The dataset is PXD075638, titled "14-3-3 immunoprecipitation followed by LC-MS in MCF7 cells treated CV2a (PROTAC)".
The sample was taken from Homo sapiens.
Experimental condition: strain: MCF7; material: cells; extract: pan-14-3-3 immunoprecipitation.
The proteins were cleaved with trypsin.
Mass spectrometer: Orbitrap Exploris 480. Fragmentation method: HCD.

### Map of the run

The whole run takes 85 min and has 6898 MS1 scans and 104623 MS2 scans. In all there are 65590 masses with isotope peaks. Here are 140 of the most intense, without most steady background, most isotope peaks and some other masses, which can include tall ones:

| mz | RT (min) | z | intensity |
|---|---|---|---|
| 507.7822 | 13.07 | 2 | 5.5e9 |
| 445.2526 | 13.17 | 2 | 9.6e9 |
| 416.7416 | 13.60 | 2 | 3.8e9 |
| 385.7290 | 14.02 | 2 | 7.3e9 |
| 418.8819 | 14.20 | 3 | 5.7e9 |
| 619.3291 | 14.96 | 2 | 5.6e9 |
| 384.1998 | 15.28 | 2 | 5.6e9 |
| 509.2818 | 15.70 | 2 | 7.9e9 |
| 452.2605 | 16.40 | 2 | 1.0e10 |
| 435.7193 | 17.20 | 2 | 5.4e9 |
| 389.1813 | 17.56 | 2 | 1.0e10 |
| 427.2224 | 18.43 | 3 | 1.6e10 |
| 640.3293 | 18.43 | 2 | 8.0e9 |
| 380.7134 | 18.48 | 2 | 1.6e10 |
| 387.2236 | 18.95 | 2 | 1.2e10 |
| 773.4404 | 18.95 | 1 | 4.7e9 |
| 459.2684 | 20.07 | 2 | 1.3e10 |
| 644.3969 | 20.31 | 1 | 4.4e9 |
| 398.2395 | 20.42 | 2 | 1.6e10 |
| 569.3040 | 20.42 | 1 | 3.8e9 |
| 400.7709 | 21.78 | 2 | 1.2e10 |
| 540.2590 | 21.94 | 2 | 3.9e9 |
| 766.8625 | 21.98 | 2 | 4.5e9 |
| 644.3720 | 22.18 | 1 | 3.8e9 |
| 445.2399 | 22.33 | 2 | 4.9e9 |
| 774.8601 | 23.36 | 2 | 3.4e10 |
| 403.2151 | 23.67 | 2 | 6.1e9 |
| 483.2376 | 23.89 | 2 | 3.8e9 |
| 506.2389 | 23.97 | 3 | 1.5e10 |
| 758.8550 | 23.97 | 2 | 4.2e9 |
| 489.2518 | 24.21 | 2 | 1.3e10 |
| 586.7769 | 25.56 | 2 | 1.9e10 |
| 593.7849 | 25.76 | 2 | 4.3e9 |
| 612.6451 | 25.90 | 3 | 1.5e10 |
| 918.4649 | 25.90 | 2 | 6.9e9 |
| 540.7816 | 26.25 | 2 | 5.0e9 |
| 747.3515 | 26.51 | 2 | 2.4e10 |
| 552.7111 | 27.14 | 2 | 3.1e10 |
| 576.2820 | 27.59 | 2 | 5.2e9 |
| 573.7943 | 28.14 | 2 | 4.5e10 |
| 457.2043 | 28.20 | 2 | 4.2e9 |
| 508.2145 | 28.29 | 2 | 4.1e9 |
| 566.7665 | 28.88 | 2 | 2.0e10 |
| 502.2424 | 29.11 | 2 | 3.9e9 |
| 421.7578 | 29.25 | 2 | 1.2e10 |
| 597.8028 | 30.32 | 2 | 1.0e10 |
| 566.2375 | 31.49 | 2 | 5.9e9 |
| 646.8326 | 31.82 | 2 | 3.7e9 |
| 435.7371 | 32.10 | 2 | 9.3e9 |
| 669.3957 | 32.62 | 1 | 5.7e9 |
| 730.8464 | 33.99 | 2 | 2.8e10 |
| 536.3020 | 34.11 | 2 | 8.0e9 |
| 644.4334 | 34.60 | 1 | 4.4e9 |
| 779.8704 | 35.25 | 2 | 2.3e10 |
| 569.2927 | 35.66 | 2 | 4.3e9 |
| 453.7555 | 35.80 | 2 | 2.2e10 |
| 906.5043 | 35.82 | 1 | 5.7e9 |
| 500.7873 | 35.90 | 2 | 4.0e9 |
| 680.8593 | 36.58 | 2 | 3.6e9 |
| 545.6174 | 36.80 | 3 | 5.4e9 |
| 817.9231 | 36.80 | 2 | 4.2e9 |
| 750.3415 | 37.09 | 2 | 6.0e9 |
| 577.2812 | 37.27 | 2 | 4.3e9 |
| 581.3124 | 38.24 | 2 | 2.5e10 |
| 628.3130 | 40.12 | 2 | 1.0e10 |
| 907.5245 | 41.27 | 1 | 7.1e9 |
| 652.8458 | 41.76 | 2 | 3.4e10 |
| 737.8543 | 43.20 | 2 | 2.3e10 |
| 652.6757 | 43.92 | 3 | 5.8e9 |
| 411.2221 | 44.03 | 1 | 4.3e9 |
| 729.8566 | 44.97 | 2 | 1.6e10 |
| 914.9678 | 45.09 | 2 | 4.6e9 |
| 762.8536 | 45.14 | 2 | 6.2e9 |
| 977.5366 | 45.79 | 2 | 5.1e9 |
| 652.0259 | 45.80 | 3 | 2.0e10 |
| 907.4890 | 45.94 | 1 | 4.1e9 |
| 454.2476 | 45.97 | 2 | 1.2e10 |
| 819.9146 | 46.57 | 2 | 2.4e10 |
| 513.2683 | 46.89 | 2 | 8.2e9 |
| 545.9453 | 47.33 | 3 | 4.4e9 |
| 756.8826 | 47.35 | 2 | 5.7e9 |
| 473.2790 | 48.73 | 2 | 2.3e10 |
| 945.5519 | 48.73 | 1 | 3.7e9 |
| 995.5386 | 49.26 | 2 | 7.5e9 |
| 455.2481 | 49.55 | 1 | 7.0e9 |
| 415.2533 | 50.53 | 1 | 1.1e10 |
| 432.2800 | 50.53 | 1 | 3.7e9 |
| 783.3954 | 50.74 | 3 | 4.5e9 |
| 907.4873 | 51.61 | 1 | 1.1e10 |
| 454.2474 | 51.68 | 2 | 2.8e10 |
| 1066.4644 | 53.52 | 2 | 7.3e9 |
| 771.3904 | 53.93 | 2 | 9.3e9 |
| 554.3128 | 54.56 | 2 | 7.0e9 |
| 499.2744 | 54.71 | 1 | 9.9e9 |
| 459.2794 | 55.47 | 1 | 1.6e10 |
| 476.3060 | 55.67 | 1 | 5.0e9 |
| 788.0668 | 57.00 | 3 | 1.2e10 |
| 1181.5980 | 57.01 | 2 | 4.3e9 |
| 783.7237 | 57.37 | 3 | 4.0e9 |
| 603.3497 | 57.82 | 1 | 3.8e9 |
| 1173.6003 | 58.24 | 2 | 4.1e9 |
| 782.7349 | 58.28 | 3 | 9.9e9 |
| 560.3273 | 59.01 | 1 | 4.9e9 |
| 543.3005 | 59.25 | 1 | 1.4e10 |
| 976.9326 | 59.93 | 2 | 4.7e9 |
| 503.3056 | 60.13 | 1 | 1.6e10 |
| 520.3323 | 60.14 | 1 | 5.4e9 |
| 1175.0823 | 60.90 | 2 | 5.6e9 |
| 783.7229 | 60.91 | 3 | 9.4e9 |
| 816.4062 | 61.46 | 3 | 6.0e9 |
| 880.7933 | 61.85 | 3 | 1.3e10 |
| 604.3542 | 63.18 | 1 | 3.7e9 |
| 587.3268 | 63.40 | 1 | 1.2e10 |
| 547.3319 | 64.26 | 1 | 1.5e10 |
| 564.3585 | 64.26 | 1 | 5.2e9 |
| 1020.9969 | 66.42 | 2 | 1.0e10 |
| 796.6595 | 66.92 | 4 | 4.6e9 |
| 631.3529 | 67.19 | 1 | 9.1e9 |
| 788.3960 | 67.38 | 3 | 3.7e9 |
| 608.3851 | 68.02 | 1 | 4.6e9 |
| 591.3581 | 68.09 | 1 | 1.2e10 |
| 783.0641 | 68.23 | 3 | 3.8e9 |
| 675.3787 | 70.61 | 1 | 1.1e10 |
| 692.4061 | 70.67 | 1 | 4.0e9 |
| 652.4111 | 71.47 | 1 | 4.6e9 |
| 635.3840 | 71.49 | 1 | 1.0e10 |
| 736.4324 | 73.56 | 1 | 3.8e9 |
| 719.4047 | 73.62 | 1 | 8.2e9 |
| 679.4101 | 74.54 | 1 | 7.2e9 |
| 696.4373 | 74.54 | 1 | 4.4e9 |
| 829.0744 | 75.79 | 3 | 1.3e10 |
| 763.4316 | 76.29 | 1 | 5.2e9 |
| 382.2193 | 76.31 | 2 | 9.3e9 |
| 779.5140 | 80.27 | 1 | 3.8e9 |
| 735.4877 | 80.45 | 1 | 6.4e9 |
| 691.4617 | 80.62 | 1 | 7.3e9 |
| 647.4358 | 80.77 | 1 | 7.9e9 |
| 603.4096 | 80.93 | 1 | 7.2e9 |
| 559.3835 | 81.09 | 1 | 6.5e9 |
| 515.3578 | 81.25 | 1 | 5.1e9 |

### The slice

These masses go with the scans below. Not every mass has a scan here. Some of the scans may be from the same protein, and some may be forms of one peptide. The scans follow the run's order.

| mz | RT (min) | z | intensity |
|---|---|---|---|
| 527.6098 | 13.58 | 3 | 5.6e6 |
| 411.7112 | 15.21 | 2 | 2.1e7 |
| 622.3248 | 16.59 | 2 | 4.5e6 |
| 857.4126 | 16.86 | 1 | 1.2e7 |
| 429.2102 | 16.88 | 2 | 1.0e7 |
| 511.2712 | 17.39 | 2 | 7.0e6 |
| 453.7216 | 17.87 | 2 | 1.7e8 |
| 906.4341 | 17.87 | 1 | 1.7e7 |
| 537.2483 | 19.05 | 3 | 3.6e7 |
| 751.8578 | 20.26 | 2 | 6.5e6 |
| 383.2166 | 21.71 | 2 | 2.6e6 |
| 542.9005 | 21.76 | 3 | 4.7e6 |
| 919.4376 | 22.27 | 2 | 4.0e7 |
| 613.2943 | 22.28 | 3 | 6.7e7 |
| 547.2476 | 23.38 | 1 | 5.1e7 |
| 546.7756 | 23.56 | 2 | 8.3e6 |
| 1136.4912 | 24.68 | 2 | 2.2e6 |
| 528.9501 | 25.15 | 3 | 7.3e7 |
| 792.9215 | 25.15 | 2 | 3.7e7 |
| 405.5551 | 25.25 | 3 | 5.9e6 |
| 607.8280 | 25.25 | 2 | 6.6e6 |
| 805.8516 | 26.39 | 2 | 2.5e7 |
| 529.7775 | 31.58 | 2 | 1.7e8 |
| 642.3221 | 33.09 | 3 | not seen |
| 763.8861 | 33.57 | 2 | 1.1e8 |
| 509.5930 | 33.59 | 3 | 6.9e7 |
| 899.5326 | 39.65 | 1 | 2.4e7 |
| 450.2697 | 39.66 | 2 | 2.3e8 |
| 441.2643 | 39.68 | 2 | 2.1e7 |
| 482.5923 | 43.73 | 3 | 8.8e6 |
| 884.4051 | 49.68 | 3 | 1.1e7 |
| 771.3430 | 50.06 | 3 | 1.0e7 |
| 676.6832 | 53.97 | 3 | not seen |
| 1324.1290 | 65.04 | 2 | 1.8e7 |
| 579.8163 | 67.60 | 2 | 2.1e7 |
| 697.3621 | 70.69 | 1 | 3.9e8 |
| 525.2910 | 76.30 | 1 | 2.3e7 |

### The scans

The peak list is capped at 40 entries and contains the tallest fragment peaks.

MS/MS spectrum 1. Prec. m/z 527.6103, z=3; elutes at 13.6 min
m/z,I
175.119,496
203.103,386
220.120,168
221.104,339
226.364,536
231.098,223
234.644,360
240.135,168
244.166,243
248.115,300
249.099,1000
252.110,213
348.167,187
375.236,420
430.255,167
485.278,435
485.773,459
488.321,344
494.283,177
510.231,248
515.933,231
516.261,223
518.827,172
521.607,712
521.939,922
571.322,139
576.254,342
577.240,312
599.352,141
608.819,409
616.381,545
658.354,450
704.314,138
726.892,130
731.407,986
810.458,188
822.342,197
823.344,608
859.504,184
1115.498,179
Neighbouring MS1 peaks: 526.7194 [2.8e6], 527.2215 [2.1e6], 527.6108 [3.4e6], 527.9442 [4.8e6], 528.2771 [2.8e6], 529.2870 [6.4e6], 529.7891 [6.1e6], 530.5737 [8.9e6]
Suggested sequence: QHVNDQKDQLSLR, 99%
Protein: Cingulin (CGN, Q9P2M7)
Peak assignments:
ion	m/z
y1	175.119
y3	375.236
y4	488.321
y5	616.381
y6	731.407
y7	859.504
y7^2	430.255
y8^2	494.283
y10^2	608.819
y11^2	658.354
y5-17	599.352
y8-18^2	485.278
y8-17^2	485.773
b2-18	248.115
b2-17	249.099
b3-17	348.167
b5-18	576.254
b5-17	577.240
b6-18	704.314
prec-18^3	521.607
prec-17^3	521.939

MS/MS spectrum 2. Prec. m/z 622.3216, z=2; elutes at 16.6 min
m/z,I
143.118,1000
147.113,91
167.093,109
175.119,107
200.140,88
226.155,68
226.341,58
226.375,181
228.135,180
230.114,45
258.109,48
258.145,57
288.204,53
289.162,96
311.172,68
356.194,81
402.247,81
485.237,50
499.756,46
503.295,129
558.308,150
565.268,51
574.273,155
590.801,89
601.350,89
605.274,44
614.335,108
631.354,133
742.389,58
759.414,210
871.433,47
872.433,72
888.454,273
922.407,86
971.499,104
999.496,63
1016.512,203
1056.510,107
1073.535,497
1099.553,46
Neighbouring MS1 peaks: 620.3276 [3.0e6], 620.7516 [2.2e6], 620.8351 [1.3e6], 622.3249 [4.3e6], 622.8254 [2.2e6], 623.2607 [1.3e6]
Suggested sequence: [Carbamidomethyl]-LGQEQQTLNR, 85%
Protein: Cingulin (CGN, Q9P2M7)
Peak assignments:
ion	m/z
y1	175.119
y2	289.162
y3	402.247
y4	503.295
y5	631.354
y6	759.414
y7	888.454
y8	1016.512
y9	1073.535
b2	228.135
b3	356.194
b4	485.237
y6-17	742.389
y7-17	871.433
y8-17	999.496
y8-18^2	499.756
y9-17	1056.510
a1	143.118
a2	200.140
int QT	230.114
int QE	258.109

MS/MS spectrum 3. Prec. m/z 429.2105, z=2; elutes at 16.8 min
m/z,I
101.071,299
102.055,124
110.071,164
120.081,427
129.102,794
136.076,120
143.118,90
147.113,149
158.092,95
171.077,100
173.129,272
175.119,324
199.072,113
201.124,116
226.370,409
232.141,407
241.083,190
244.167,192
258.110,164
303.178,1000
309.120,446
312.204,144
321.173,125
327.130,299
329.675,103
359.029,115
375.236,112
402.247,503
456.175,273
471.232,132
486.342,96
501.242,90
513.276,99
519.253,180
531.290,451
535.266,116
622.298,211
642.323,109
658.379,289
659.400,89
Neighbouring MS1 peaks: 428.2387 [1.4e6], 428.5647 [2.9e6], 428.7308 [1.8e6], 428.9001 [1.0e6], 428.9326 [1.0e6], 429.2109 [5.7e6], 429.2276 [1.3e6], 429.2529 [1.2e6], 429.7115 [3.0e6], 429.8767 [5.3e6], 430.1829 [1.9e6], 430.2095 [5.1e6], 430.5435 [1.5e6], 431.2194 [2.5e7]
Suggested sequence: [Gln->pyro-Glu]-QSQEVAGR, 99%
Protein: Cingulin (CGN, Q9P2M7)
Peak assignments:
ion	m/z
y1	175.119
y2	232.141
y3	303.178
y4	402.247
y5	531.290
b2	199.072
b3	327.130
b4	456.175
y1-17	158.092
y5-18	513.276
y6-17	642.323
y6-18^2	321.173
b3-18	309.120
a2	171.077
int QE	258.110
Imm-Q	101.071
Imm-E	102.055

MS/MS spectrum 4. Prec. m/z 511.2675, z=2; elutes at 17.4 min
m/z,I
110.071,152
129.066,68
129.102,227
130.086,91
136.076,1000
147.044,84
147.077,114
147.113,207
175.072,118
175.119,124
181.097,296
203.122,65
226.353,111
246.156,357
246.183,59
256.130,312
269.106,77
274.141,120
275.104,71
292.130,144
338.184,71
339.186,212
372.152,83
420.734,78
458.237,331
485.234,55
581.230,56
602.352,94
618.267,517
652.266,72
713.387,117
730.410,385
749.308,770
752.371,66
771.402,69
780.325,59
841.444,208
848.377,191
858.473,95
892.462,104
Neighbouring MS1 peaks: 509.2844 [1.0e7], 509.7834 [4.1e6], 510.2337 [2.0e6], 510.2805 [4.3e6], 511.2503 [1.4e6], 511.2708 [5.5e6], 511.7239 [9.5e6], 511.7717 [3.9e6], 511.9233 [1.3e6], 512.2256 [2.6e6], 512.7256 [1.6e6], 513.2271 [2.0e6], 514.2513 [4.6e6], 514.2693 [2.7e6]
Suggested sequence: YQQDQIVK, 85% or YQQDQLVK, 10%
Protein: Phosphatidylinositol 3-kinase regulatory subunit beta (PIK3R2, O00459) (or a close relative)
Peak assignments (best match):
ion	m/z
y1	147.113
y2	246.183
y5	602.352
y6	730.410
y7	858.473
b2	292.130
y1-18	129.102
y1-17	130.086
y6-17	713.387
y7-17	841.444
y7-18^2	420.734
b2-17	275.104
int QQD	372.152
int QDQI	485.234
Imm-Y	136.076

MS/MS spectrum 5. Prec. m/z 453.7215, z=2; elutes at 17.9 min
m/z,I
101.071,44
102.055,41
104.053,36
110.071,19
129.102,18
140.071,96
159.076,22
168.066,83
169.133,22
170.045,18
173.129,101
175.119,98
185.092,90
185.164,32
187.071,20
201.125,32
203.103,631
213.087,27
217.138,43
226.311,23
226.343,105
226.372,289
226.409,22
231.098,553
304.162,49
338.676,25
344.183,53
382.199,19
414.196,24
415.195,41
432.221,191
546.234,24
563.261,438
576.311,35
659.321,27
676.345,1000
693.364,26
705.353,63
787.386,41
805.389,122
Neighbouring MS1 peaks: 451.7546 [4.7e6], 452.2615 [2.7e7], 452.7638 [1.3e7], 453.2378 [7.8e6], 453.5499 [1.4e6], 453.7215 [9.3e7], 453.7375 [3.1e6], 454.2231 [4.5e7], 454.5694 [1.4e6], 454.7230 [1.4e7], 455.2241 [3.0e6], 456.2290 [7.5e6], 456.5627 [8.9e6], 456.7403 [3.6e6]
Suggested sequence: TELMQER, 99%
Protein: Cingulin (CGN, Q9P2M7)
Peak assignments:
ion	m/z
y1	175.119
y2	304.162
y3	432.221
y4	563.261
y5	676.345
y5^2	338.676
y6	805.389
b2	231.098
b3	344.183
y3-17	415.195
y4-17	546.234
y5-17	659.321
b2-18	213.087
a2	203.103
Imm-Q	101.071
Imm-E	102.055
Imm-M	104.053

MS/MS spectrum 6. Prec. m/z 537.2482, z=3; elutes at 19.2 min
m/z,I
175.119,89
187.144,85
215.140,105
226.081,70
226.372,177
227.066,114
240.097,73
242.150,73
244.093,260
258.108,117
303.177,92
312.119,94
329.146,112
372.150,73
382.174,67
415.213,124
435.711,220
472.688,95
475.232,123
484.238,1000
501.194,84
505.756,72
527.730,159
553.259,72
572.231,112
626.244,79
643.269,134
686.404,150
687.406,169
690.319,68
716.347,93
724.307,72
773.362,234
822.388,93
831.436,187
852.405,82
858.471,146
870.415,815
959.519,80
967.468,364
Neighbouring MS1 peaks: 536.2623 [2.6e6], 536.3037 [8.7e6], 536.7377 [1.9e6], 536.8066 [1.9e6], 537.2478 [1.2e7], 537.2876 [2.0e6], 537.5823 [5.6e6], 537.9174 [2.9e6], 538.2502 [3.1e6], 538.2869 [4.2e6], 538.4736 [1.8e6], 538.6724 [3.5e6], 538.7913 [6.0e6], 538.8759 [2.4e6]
Suggested sequence: DQQEAAPPGSVDHMK, 99%
Protein: Cingulin (CGN, Q9P2M7)
Peak assignments:
ion	m/z
y3	415.213
y6	716.347
y7	773.362
y8	870.415
y8^2	435.711
y9	967.468
y9^2	484.238
b2	244.093
b3	372.150
b4	501.194
b5	572.231
b6	643.269
y8-18	852.405
y9-18^2	475.232
b2-18	226.081
b2-17	227.066
b6-17	626.244
int QE-18	240.097
int QE	258.108
int QEA	329.146
int PPGSVD	553.259

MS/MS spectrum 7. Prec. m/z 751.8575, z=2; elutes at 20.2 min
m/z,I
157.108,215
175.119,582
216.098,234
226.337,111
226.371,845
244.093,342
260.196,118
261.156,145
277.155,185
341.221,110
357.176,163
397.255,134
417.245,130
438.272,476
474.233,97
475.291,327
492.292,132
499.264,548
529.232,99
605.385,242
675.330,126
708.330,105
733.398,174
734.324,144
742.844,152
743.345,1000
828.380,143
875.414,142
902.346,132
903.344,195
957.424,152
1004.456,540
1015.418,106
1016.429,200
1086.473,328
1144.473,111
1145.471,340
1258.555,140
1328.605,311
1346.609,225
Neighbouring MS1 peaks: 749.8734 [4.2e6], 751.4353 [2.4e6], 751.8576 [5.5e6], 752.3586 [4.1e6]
Suggested sequence: RQVDEAEEEIER, 99%
Protein: Cingulin (CGN, Q9P2M7)
Peak assignments:
ion	m/z
y1	175.119
y3	417.245
y5	675.330
y7	875.414
y8	1004.456
y11	1346.609
b4	499.264
b7	828.380
b8	957.424
b9	1086.473
b11	1328.605
y1-18	157.108
prec-18^2	742.844
prec-17^2	743.345

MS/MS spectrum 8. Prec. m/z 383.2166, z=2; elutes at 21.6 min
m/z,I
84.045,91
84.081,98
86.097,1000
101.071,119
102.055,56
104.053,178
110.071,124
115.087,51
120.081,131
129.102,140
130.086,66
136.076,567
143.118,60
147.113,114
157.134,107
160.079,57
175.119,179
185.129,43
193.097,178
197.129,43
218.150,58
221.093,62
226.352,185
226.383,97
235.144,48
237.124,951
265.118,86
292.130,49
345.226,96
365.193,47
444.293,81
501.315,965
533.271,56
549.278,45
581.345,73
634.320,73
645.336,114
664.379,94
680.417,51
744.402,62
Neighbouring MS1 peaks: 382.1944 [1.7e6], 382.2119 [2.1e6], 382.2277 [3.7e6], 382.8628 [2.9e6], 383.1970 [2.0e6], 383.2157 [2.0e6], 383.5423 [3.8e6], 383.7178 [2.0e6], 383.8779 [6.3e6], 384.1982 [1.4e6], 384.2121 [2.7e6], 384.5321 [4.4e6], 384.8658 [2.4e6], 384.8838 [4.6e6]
Suggested sequence: TYGVAVR, 98%
Protein: Cingulin (CGN, Q9P2M7)
Peak assignments:
ion	m/z
y1	175.119
y3	345.226
y4	444.293
y5	501.315
y6	664.379
b2	265.118
a2	237.124
int YG-28	193.097
int YG	221.093
Imm-Y	136.076

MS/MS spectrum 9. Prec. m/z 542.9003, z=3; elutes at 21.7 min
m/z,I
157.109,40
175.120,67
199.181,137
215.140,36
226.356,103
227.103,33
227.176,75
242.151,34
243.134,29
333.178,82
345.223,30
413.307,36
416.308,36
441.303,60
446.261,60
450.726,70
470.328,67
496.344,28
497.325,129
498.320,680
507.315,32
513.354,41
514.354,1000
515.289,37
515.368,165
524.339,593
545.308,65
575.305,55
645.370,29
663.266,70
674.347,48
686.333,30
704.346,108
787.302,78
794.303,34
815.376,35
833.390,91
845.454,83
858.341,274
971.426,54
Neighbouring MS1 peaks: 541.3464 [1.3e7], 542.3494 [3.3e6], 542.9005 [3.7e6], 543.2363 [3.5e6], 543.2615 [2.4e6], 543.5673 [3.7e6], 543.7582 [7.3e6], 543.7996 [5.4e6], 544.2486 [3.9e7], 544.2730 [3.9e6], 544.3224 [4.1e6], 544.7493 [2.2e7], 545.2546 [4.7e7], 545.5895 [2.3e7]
Suggested sequence: M[Oxidation]EKEEMEEELGEK, 85% or MEKEEM[Oxidation]EEELGEK, 5%
Protein: Cingulin (CGN, Q9P2M7)
Peak assignments (best match):
ion	m/z
y3	333.178
y4	446.261
y5	575.305
y6	704.346
y7	833.390
b5	663.266
b6	794.303
y6-18	686.333
y7-18	815.376

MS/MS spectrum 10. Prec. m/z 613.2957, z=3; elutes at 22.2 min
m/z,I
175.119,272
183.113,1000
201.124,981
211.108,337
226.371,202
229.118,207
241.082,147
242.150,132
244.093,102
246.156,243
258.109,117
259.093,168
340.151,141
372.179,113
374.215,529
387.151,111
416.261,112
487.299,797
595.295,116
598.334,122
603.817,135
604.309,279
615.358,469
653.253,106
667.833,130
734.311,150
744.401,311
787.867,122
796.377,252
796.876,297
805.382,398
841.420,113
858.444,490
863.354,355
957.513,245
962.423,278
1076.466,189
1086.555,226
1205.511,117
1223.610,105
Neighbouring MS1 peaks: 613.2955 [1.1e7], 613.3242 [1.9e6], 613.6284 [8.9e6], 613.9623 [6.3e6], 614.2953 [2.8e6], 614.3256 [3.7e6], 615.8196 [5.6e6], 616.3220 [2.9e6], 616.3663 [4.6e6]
Suggested sequence: EVEEQHEVNEQLQAR, 99%
Protein: Cingulin (CGN, Q9P2M7)
Peak assignments:
ion	m/z
y1	175.119
y2	246.156
y3	374.215
y4	487.299
y5	615.358
y6	744.401
y7	858.444
y8	957.513
y9	1086.555
y10	1223.610
y13^2	805.382
b2	229.118
y5-17	598.334
y7-17	841.420
y11-17^2	667.833
y13-18^2	796.377
b2-18	211.108
b3-18	340.151
b6-18	734.311
b7-18	863.354
b8-18	962.423
b9-18	1076.466
b10-18	1205.511
a2	201.124
int EE-18	241.082
int QL	242.150
int NE	244.093
int EQ	258.109
int EE	259.093
int EEQ	387.151
y13-18^2 13C	796.876

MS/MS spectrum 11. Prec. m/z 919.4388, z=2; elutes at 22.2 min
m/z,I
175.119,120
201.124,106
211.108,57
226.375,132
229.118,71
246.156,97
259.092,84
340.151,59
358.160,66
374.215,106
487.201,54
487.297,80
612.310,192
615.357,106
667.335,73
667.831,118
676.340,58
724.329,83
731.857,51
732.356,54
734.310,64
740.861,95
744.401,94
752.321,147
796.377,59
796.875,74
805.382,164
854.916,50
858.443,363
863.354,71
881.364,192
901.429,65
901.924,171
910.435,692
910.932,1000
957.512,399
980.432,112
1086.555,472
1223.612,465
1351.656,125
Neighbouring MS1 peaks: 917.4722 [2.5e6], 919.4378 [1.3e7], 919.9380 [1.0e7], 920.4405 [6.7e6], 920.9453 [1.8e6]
Same neutral mass as scan 10, in a different charge state and at about the same time. Recurring here: that scan's y4, y5, y6, y7, y8, y9, y10 and y13^2.
Suggested sequence: EVEEQHEVNEQLQAR, 99%
Protein: Cingulin (CGN, Q9P2M7)
Peak assignments:
ion	m/z
y1	175.119
y2	246.156
y3	374.215
y4	487.297
y5	615.357
y6	744.401
y7	858.443
y8	957.512
y9	1086.555
y10	1223.612
y10^2	612.310
y11^2	676.340
y12^2	740.861
y13^2	805.382
y14^2	854.916
b2	229.118
b3	358.160
b4	487.201
b6	752.321
b7	881.364
b8	980.432
y11-18^2	667.335
y11-17^2	667.831
y12-18^2	731.857
y13-18^2	796.377
b2-18	211.108
b3-18	340.151
b6-18	734.310
b7-18	863.354
a2	201.124
a6	724.329
prec-18^2	910.435
prec-17^2	910.932
int EE	259.092
y12-18^2 13C	732.356
y13-18^2 13C	796.875

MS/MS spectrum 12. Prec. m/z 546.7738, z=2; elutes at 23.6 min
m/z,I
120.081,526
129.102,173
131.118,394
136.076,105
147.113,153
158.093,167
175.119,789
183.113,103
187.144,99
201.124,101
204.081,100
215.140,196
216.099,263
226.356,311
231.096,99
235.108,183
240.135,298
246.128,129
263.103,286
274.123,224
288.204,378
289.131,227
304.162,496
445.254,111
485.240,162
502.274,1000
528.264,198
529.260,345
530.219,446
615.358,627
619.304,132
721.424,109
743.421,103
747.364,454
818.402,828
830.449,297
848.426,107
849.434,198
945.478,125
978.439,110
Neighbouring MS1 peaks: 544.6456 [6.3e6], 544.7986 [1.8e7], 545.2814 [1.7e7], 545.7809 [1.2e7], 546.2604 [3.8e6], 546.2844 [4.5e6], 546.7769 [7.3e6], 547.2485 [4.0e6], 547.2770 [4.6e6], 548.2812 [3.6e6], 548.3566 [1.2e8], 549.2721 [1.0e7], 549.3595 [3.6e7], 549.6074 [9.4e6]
Suggested sequence: unknown

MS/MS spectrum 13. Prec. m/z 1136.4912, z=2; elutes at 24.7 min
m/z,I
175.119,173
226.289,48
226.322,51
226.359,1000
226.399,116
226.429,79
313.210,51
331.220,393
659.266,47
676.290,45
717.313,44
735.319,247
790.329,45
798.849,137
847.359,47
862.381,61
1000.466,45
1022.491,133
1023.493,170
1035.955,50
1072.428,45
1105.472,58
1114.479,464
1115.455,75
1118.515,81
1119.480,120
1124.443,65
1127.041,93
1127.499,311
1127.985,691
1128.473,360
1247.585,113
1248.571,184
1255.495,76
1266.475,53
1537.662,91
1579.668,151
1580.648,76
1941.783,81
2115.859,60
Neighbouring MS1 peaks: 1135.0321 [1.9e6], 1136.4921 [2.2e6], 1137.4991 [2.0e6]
Suggested sequence: TTSSANNPNLMYQDEC[Carbamidomethyl]DRR, 90%
Protein: Probable ATP-dependent RNA helicase DDX17 (DDX17, Q92841)
Peak assignments:
ion	m/z
y1	175.119
y2	331.220
y5	735.319
y12^2	798.849
b7	676.290
b10	1000.466
b14	1537.662
y2-18	313.210
y5-18	717.313
y8-17	1124.443
y9-17	1255.495
y12-17	1579.668
y12-17^2	790.329
y13-17^2	847.359
b7-17	659.266
b11-17	1114.479
prec-17^2	1127.985

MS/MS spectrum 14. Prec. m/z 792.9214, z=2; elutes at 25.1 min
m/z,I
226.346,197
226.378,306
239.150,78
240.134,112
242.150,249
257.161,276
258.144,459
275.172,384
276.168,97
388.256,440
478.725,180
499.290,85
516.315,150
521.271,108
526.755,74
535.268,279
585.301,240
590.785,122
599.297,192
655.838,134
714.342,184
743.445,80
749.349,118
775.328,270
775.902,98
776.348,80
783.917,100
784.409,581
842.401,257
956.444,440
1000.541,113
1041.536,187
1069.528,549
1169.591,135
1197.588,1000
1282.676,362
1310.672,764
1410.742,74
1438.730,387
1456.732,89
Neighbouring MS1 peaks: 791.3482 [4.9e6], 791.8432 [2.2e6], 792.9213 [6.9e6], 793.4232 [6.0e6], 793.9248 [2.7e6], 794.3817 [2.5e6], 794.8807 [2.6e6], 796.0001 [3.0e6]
Suggested sequence: GRELEEQNLQLQK, 99%
Protein: Cingulin (CGN, Q9P2M7)
Peak assignments:
ion	m/z
y2	275.172
y3	388.256
y4	516.315
y6	743.445
y8	1000.541
b5	585.301
b6	714.342
b7	842.401
b8	956.444
b8^2	478.725
b9	1069.528
b9^2	535.268
b10	1197.588
b10^2	599.297
b11	1310.672
b11^2	655.838
b12	1438.730
y2-18	257.161
y2-17	258.144
y4-17	499.290
b9-17^2	526.755
b10-17^2	590.785
a9	1041.536
a10	1169.591
a11	1282.676
a12	1410.742
prec-18^2	783.917
prec-17^2	784.409
int LQ	242.150

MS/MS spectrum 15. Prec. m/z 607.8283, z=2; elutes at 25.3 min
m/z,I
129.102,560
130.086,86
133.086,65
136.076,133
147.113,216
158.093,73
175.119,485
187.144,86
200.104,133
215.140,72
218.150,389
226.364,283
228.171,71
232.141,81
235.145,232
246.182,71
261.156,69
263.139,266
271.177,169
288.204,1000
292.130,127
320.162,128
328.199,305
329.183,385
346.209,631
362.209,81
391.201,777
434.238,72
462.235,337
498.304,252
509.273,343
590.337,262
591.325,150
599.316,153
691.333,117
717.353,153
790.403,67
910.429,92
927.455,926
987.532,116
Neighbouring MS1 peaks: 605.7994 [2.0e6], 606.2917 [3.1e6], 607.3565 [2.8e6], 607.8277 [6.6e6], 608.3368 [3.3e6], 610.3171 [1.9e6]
Suggested sequence: RLLDQGEDLR, 90%
Protein: Cingulin (CGN, Q9P2M7)
Peak assignments:
ion	m/z
y1	175.119
y2	288.204
y6	717.353
b4	498.304
b8	927.455
y1-17	158.093
y2-17	271.177
b8-17	910.429
prec-17^2	599.316

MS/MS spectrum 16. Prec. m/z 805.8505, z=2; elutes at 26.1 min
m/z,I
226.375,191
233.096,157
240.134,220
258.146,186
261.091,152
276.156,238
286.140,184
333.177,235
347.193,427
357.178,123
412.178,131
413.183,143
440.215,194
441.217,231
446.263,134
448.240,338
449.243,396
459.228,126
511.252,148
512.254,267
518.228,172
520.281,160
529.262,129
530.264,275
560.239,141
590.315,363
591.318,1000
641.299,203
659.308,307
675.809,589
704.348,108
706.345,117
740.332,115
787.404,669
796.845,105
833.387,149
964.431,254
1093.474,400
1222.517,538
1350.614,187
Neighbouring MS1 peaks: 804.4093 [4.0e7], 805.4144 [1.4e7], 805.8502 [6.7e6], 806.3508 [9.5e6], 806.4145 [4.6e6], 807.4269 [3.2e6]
Compared with scan 9, the neutral mass is about 15.99 Da lighter. The peaks in common include that scan's y3, y4, y6 and y7.
Suggested sequence: MEKEEMEEELGEK, 99%
Protein: Cingulin (CGN, Q9P2M7)
Peak assignments:
ion	m/z
y2	276.156
y3	333.177
y4	446.263
y6	704.348
y7	833.387
y8	964.431
y9	1093.474
y10	1222.517
y11	1350.614
y11^2	675.809
y12^2	740.332
b2	261.091
b4	518.228
y2-18	258.146
a2	233.096
prec-18^2	796.845

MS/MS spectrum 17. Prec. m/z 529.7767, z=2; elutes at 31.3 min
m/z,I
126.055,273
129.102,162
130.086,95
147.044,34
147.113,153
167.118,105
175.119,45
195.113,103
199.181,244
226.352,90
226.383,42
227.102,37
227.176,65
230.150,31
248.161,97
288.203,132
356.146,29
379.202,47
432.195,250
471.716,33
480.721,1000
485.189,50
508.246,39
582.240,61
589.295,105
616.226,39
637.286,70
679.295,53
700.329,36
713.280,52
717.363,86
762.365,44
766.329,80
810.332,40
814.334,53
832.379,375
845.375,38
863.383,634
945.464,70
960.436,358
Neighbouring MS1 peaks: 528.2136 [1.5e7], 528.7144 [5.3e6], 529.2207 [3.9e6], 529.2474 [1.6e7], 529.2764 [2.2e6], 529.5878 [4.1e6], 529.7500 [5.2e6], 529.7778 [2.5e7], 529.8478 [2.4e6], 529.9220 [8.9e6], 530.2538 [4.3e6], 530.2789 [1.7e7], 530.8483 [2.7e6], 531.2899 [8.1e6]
Suggested sequence: LLDQGEDLR, 99%
Protein: Cingulin (CGN, Q9P2M7)
Peak assignments:
ion	m/z
y1	175.119
y2	288.203
y5	589.295
y7	832.379
y8	945.464
b2	227.176
y6-17	700.329
a2	199.181

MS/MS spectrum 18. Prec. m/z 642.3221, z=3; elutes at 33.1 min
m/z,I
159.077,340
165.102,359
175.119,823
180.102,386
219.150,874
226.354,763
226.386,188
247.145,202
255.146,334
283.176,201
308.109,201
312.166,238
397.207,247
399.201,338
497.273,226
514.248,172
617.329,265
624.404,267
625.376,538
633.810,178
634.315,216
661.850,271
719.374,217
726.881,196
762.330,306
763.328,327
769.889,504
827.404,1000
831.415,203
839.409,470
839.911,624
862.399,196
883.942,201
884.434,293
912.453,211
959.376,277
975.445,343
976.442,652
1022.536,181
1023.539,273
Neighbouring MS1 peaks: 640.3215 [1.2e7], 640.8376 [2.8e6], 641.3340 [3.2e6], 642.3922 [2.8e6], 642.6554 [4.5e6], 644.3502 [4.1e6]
Suggested sequence: TGLDSESHYRPELPAPR, 90%
Protein: Phosphatidylinositol 3-kinase regulatory subunit beta (PIK3R2, O00459)
Peak assignments:
ion	m/z
y1	175.119
y11^2	661.850
y13^2	769.889
y15^2	883.942
y16^2	912.453
b2	159.077
b15^2	827.404
y2-17	255.146

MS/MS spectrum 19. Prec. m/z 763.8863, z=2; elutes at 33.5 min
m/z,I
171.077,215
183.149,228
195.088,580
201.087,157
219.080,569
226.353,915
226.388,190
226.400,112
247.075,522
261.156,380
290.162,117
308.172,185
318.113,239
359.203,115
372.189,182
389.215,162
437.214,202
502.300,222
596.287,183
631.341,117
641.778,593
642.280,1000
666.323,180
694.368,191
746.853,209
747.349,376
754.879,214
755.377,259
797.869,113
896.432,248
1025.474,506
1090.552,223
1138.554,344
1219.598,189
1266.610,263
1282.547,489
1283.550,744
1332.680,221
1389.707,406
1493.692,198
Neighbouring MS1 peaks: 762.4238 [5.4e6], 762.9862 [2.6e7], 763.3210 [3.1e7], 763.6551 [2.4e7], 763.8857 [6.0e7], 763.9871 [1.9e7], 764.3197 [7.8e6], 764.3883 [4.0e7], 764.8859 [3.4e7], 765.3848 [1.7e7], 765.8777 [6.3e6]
Suggested sequence: HGLETQVMELQNK, 99%
Protein: Cingulin (CGN, Q9P2M7)
Peak assignments:
ion	m/z
y2	261.156
y3	389.215
y4	502.300
y5	631.341
y9	1090.552
y10	1219.598
y11	1332.680
y12	1389.707
b2	195.088
b3	308.172
b4	437.214
b6	666.323
b8	896.432
b9	1025.474
b10	1138.554
b11	1266.610
y3-17	372.189
b3-18	290.162
prec-18^2	754.879
prec-17^2	755.377
Likely co-fragmented peptide: DMAEC[Carbamidomethyl]STPLPEDC[Carbamidomethyl]SPTHSPR (3+, m/z 762.99): b2 247.075, b3 318.113, y3 359.203, y6 694.368, y11 1282.547

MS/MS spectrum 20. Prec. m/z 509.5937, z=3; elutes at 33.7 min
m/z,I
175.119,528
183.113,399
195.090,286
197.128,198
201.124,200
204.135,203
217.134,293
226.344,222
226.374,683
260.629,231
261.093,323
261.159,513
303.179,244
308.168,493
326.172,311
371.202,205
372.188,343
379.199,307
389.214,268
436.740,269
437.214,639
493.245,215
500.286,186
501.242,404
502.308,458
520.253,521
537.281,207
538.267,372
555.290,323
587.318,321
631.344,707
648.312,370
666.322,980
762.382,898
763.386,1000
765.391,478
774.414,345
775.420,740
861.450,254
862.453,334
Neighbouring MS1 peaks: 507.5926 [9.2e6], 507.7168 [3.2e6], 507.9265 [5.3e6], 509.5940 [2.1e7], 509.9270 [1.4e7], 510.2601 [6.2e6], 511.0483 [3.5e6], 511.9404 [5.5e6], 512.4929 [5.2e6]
Same neutral mass as scan 19, in a different charge state and at about the same time. Recurring here: that scan's b2, b3, b4, b6, y2, y3, y4 and y5.
Suggested sequence: HGLETQVMELQNK, 99%
Protein: Cingulin (CGN, Q9P2M7)
Peak assignments:
ion	m/z
y2	261.159
y3	389.214
y4	502.308
y5	631.344
y6	762.382
y7	861.450
b2	195.090
b3	308.168
b4	437.214
b5	538.267
b6	666.322
b7	765.391
y3-18	371.202
y3-17	372.188
b5-18	520.253
b5-18^2	260.629
b6-18	648.312
int ME	261.093

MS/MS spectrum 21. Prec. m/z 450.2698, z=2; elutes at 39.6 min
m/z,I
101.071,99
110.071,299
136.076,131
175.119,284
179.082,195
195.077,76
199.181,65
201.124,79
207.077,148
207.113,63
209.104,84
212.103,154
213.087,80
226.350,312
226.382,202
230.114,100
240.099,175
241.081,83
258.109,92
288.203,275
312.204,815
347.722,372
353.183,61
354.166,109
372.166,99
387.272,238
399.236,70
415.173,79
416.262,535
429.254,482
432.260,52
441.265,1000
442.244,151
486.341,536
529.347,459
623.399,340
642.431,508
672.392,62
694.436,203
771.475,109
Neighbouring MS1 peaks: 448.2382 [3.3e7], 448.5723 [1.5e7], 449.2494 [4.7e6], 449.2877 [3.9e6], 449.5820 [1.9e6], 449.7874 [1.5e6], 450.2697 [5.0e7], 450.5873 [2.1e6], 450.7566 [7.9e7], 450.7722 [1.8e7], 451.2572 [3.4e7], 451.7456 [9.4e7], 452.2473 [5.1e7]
Suggested sequence: QELLQLR, 99%
Protein: Cingulin (CGN, Q9P2M7) (or a close relative)
Peak assignments:
ion	m/z
y1	175.119
y2	288.203
y3	416.262
y4	529.347
y5	642.431
y6	771.475
b2	258.109
y3-17	399.236
b2-18	240.099
b2-17	241.081
b3-18	353.183
b3-17	354.166
a1	101.071
a2	230.114
prec-18^2	441.265

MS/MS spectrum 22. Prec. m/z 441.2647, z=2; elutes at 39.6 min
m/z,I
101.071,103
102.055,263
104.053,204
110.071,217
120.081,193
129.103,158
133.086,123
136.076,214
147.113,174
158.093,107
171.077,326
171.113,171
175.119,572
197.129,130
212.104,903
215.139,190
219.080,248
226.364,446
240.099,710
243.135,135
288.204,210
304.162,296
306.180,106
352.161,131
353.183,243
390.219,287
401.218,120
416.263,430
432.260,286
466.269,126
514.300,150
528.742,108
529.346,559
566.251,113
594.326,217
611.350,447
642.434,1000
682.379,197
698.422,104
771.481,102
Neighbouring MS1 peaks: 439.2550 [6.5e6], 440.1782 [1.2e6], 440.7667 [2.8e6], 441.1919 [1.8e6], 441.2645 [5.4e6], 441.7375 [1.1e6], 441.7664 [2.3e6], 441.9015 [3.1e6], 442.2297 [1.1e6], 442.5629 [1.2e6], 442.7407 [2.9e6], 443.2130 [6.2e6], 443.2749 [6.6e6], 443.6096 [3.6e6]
Compared with scan 21, this peptide measures about 18.01 Da lighter. The peaks in common include that scan's y1, y2, y3, y4 and y5. Moved by the same mass: scan 21's b2 to 240.099.
Suggested sequence: QE[Dehydrated]LLQLR, 75%
Protein: Cingulin (CGN, Q9P2M7) (or a close relative), if the peptide is right
Peak assignments:
ion	m/z
y1	175.119
y2	288.204
y3	416.263
y4	529.346
y5	642.434
b2	240.099
b3	353.183
b4	466.269
b5	594.326
y1-17	158.093
a1	101.071
a2	212.104
prec-18^2	432.260

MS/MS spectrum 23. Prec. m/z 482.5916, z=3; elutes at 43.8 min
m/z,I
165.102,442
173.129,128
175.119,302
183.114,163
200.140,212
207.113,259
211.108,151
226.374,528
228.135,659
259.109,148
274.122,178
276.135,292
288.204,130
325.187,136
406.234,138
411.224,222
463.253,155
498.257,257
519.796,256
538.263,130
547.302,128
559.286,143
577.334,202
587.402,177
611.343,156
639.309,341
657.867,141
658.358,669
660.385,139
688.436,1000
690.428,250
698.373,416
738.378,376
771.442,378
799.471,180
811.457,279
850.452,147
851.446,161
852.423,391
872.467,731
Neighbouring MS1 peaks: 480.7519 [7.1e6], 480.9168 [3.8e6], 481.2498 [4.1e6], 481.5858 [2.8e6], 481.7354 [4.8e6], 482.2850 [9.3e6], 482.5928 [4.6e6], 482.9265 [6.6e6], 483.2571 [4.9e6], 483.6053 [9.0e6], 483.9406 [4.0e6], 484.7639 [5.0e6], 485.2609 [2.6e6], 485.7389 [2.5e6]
Suggested sequence: MNSLKPDLMQLR, 90%
Protein: Phosphatidylinositol 3-kinase regulatory subunit beta (PIK3R2, O00459)
Peak assignments:
ion	m/z
y1	175.119
y2	288.204
y4	547.302
y5	660.385
y7	872.467
y11^2	657.867

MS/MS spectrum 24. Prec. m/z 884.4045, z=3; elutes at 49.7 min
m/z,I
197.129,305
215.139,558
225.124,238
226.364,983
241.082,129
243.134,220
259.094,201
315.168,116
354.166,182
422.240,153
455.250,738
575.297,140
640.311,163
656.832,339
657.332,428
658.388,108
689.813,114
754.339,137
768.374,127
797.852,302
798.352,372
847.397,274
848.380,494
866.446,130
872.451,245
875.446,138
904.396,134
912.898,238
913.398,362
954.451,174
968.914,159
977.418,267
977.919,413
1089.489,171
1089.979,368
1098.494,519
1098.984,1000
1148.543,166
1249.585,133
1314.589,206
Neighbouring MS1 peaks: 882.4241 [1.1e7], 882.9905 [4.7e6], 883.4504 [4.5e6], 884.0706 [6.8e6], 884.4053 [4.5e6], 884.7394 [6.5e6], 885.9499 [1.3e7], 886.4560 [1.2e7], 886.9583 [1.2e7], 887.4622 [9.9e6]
Suggested sequence: GLQ[Deamidated]RELEETSEETGHWQSMFQK, 65% or GLQRELEETSEETGHWQSMFQK picked at isotope +1, 20%
Protein: Cingulin (CGN, Q9P2M7)
Peak assignments (best match):
ion	m/z
y3	422.240
y5	640.311
y6	768.374
y7	954.451
y9	1148.543
y10	1249.585
y11^2	689.813
y12^2	754.339
y13^2	797.852
y14^2	848.380
y15^2	912.898
y16^2	977.418
y18^2	1098.494
y15-17^2	904.396
y16-17^2	968.914
y18-18^2	1089.489
y18-17^2	1089.979
y13^2 13C	798.352
y15^2 13C	913.398
y16^2 13C	977.919

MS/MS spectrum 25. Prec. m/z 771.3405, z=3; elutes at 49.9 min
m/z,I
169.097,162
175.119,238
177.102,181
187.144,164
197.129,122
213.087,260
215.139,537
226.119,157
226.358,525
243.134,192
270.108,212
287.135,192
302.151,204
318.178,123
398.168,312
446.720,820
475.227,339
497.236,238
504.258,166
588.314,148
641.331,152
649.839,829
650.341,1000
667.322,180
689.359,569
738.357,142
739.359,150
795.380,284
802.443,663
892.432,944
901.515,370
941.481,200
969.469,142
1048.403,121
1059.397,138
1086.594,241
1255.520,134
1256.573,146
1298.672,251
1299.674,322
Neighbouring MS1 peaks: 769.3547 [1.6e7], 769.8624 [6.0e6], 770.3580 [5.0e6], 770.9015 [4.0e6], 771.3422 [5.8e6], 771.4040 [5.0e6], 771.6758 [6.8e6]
Suggested sequence: GFPAPSQSSTSDEEPGAYWNGK, 90%
Protein: Cingulin (CGN, Q9P2M7)
Peak assignments:
ion	m/z
y3	318.178
y4	504.258
y5	667.322
y6	738.357
y7	795.380
y8	892.432
y8^2	446.720
b3	302.151
a2	177.102
int PGA	226.119

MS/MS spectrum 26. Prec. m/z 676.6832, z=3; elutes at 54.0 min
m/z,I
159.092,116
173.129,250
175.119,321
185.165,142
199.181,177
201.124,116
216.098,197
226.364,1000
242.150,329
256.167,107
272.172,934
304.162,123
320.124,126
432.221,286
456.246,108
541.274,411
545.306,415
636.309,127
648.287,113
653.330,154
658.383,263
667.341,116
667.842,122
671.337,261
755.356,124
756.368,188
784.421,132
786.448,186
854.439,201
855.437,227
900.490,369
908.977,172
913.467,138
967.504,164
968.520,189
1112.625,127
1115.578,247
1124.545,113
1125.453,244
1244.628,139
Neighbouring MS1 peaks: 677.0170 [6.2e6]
Suggested sequence: PSASLSQLESQNQLLQER, 99%
Protein: Cingulin (CGN, Q9P2M7)
Peak assignments:
ion	m/z
y1	175.119
y2	304.162
y3	432.221
y4	545.306
y5	658.383
y6	786.448
y7	900.490
y9	1115.578
y10	1244.628
b5	456.246
b7	671.337
b8	784.421
b9	913.467
b7-18	653.330

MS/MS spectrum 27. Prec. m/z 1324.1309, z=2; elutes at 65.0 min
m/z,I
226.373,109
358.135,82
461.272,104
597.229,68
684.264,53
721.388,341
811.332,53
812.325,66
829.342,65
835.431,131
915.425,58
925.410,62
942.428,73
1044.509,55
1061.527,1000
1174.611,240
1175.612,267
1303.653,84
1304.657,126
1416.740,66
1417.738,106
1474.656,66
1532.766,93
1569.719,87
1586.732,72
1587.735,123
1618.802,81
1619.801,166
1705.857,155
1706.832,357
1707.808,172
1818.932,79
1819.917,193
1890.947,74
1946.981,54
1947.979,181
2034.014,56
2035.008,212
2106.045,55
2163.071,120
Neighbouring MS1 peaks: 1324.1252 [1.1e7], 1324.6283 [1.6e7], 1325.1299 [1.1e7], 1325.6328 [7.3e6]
Suggested sequence: GANDQGASGALSSDLELPENPYSQVK, 99%
Protein: Cingulin (CGN, Q9P2M7)
Peak assignments:
ion	m/z
y4	461.272
y6	721.388
y7	835.431
y9	1061.527
y10	1174.611
y11	1303.653
y12	1416.740
y14	1618.802
y18	1946.981
y19	2034.014
b4	358.135
b10	829.342
b11	942.428
b17	1586.732
y9-17	1044.509
b7-17	597.229
b8-17	684.264
b10-18	811.332
b10-17	812.325
b11-17	925.410
y10 13C	1175.612
y11 13C	1304.657
y12 13C	1417.738
b17 13C	1587.735

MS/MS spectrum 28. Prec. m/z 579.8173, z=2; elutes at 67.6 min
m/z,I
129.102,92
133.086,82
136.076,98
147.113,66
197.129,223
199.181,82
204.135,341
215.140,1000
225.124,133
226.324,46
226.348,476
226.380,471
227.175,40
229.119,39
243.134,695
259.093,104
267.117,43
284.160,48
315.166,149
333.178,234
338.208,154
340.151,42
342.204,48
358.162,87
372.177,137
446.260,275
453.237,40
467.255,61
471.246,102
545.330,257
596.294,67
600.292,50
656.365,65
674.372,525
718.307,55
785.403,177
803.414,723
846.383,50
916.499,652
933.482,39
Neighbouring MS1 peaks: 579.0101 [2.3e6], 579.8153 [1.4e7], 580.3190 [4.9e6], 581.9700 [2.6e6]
Suggested sequence: ELLEEVLEGK, 99%
Protein: Cingulin (CGN, Q9P2M7)
Peak assignments:
ion	m/z
y1	147.113
y2	204.135
y3	333.178
y4	446.260
y5	545.330
y6	674.372
y7	803.414
y8	916.499
b2	243.134
y1-18	129.102
y3-18	315.166
y6-18	656.365
y7-18	785.403
b2-18	225.124
b3-18	338.208
b4-18	467.255
b5-18	596.294
a2	215.140
int LL-28	199.181
int LL	227.175
int EV	229.119
int EE	259.093
int EEV-18	340.151
int EVL	342.204
int EEV	358.162
int LEE	372.177
int LEEV	471.246

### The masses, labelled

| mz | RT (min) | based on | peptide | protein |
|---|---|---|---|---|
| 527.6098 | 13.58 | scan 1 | QHVNDQKDQLSLR | CGN |
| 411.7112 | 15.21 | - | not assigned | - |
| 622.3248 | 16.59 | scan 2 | [Carbamidomethyl]-LGQEQQTLNR | CGN |
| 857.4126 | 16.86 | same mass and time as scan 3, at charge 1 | [Gln->pyro-Glu]-QSQEVAGR | CGN |
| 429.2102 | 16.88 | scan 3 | [Gln->pyro-Glu]-QSQEVAGR | CGN |
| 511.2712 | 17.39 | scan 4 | YQQDQIVK | PIK3R2 (or a close relative) |
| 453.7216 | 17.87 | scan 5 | TELMQER | CGN |
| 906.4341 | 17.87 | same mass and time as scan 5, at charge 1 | TELMQER | CGN |
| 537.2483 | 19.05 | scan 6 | DQQEAAPPGSVDHMK | CGN |
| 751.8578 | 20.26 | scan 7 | RQVDEAEEEIER | CGN |
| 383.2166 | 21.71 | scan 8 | TYGVAVR | CGN |
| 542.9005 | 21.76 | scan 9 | M[Oxidation]EKEEMEEELGEK (site uncertain) | CGN |
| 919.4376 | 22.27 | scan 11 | EVEEQHEVNEQLQAR | CGN |
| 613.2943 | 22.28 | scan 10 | EVEEQHEVNEQLQAR | CGN |
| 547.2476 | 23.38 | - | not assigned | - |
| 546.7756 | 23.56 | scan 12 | not assigned | - |
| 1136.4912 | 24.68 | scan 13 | TTSSANNPNLMYQDEC[Carbamidomethyl]DRR | DDX17 |
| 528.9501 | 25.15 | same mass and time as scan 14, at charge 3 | GRELEEQNLQLQK | CGN |
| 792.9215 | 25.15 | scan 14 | GRELEEQNLQLQK | CGN |
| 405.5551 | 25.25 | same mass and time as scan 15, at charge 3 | RLLDQGEDLR | CGN |
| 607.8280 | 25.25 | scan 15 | RLLDQGEDLR | CGN |
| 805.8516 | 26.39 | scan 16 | MEKEEMEEELGEK | CGN |
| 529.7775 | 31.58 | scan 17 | LLDQGEDLR | CGN |
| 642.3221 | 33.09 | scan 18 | TGLDSESHYRPELPAPR | PIK3R2 |
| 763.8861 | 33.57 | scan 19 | HGLETQVMELQNK | CGN |
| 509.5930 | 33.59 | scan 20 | HGLETQVMELQNK | CGN |
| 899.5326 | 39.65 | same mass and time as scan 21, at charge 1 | QELLQLR | CGN (or a close relative) |
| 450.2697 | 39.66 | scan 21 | QELLQLR | CGN (or a close relative) |
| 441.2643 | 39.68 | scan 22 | QE[Dehydrated]LLQLR (uncertain) | CGN (or a close relative), if the peptide is right |
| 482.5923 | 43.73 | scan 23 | MNSLKPDLMQLR | PIK3R2 |
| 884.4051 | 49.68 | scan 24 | GLQ[Deamidated]RELEETSEETGHWQSMFQK (uncertain) | CGN |
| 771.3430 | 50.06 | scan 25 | GFPAPSQSSTSDEEPGAYWNGK | CGN |
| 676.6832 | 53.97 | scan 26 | PSASLSQLESQNQLLQER | CGN |
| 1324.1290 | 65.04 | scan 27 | GANDQGASGALSSDLELPENPYSQVK | CGN |
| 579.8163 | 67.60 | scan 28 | ELLEEVLEGK | CGN |
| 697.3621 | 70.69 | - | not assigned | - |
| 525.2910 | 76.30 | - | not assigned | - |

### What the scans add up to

- Scans 1, 2, 3, 5, 6, 7, 8, 9, 10, 11, 14, 15, 16, 17, 19, 20, 21, 24, 25, 26, 27 and 28: 19 peptides of Cingulin (CGN, Q9P2M7). These scans cover residues 50-56, 84-131, 301-315, 429-451, 474-483, 556-577, 587-606, 649-656, 676-688, 812-821, 1004-1010, 1043-1060, 1094-1106, 1112-1123 and 1134-1148 of its 1203 residues. 1 of the peptides could also come from a close relative. Scan 22 may belong here too.
- Scans 4, 18 and 23: 3 peptides of Phosphatidylinositol 3-kinase regulatory subunit beta (PIK3R2, O00459). These scans cover residues 138-154, 428-435 and 560-571 of its 728 residues. 1 of the peptides could also come from a close relative.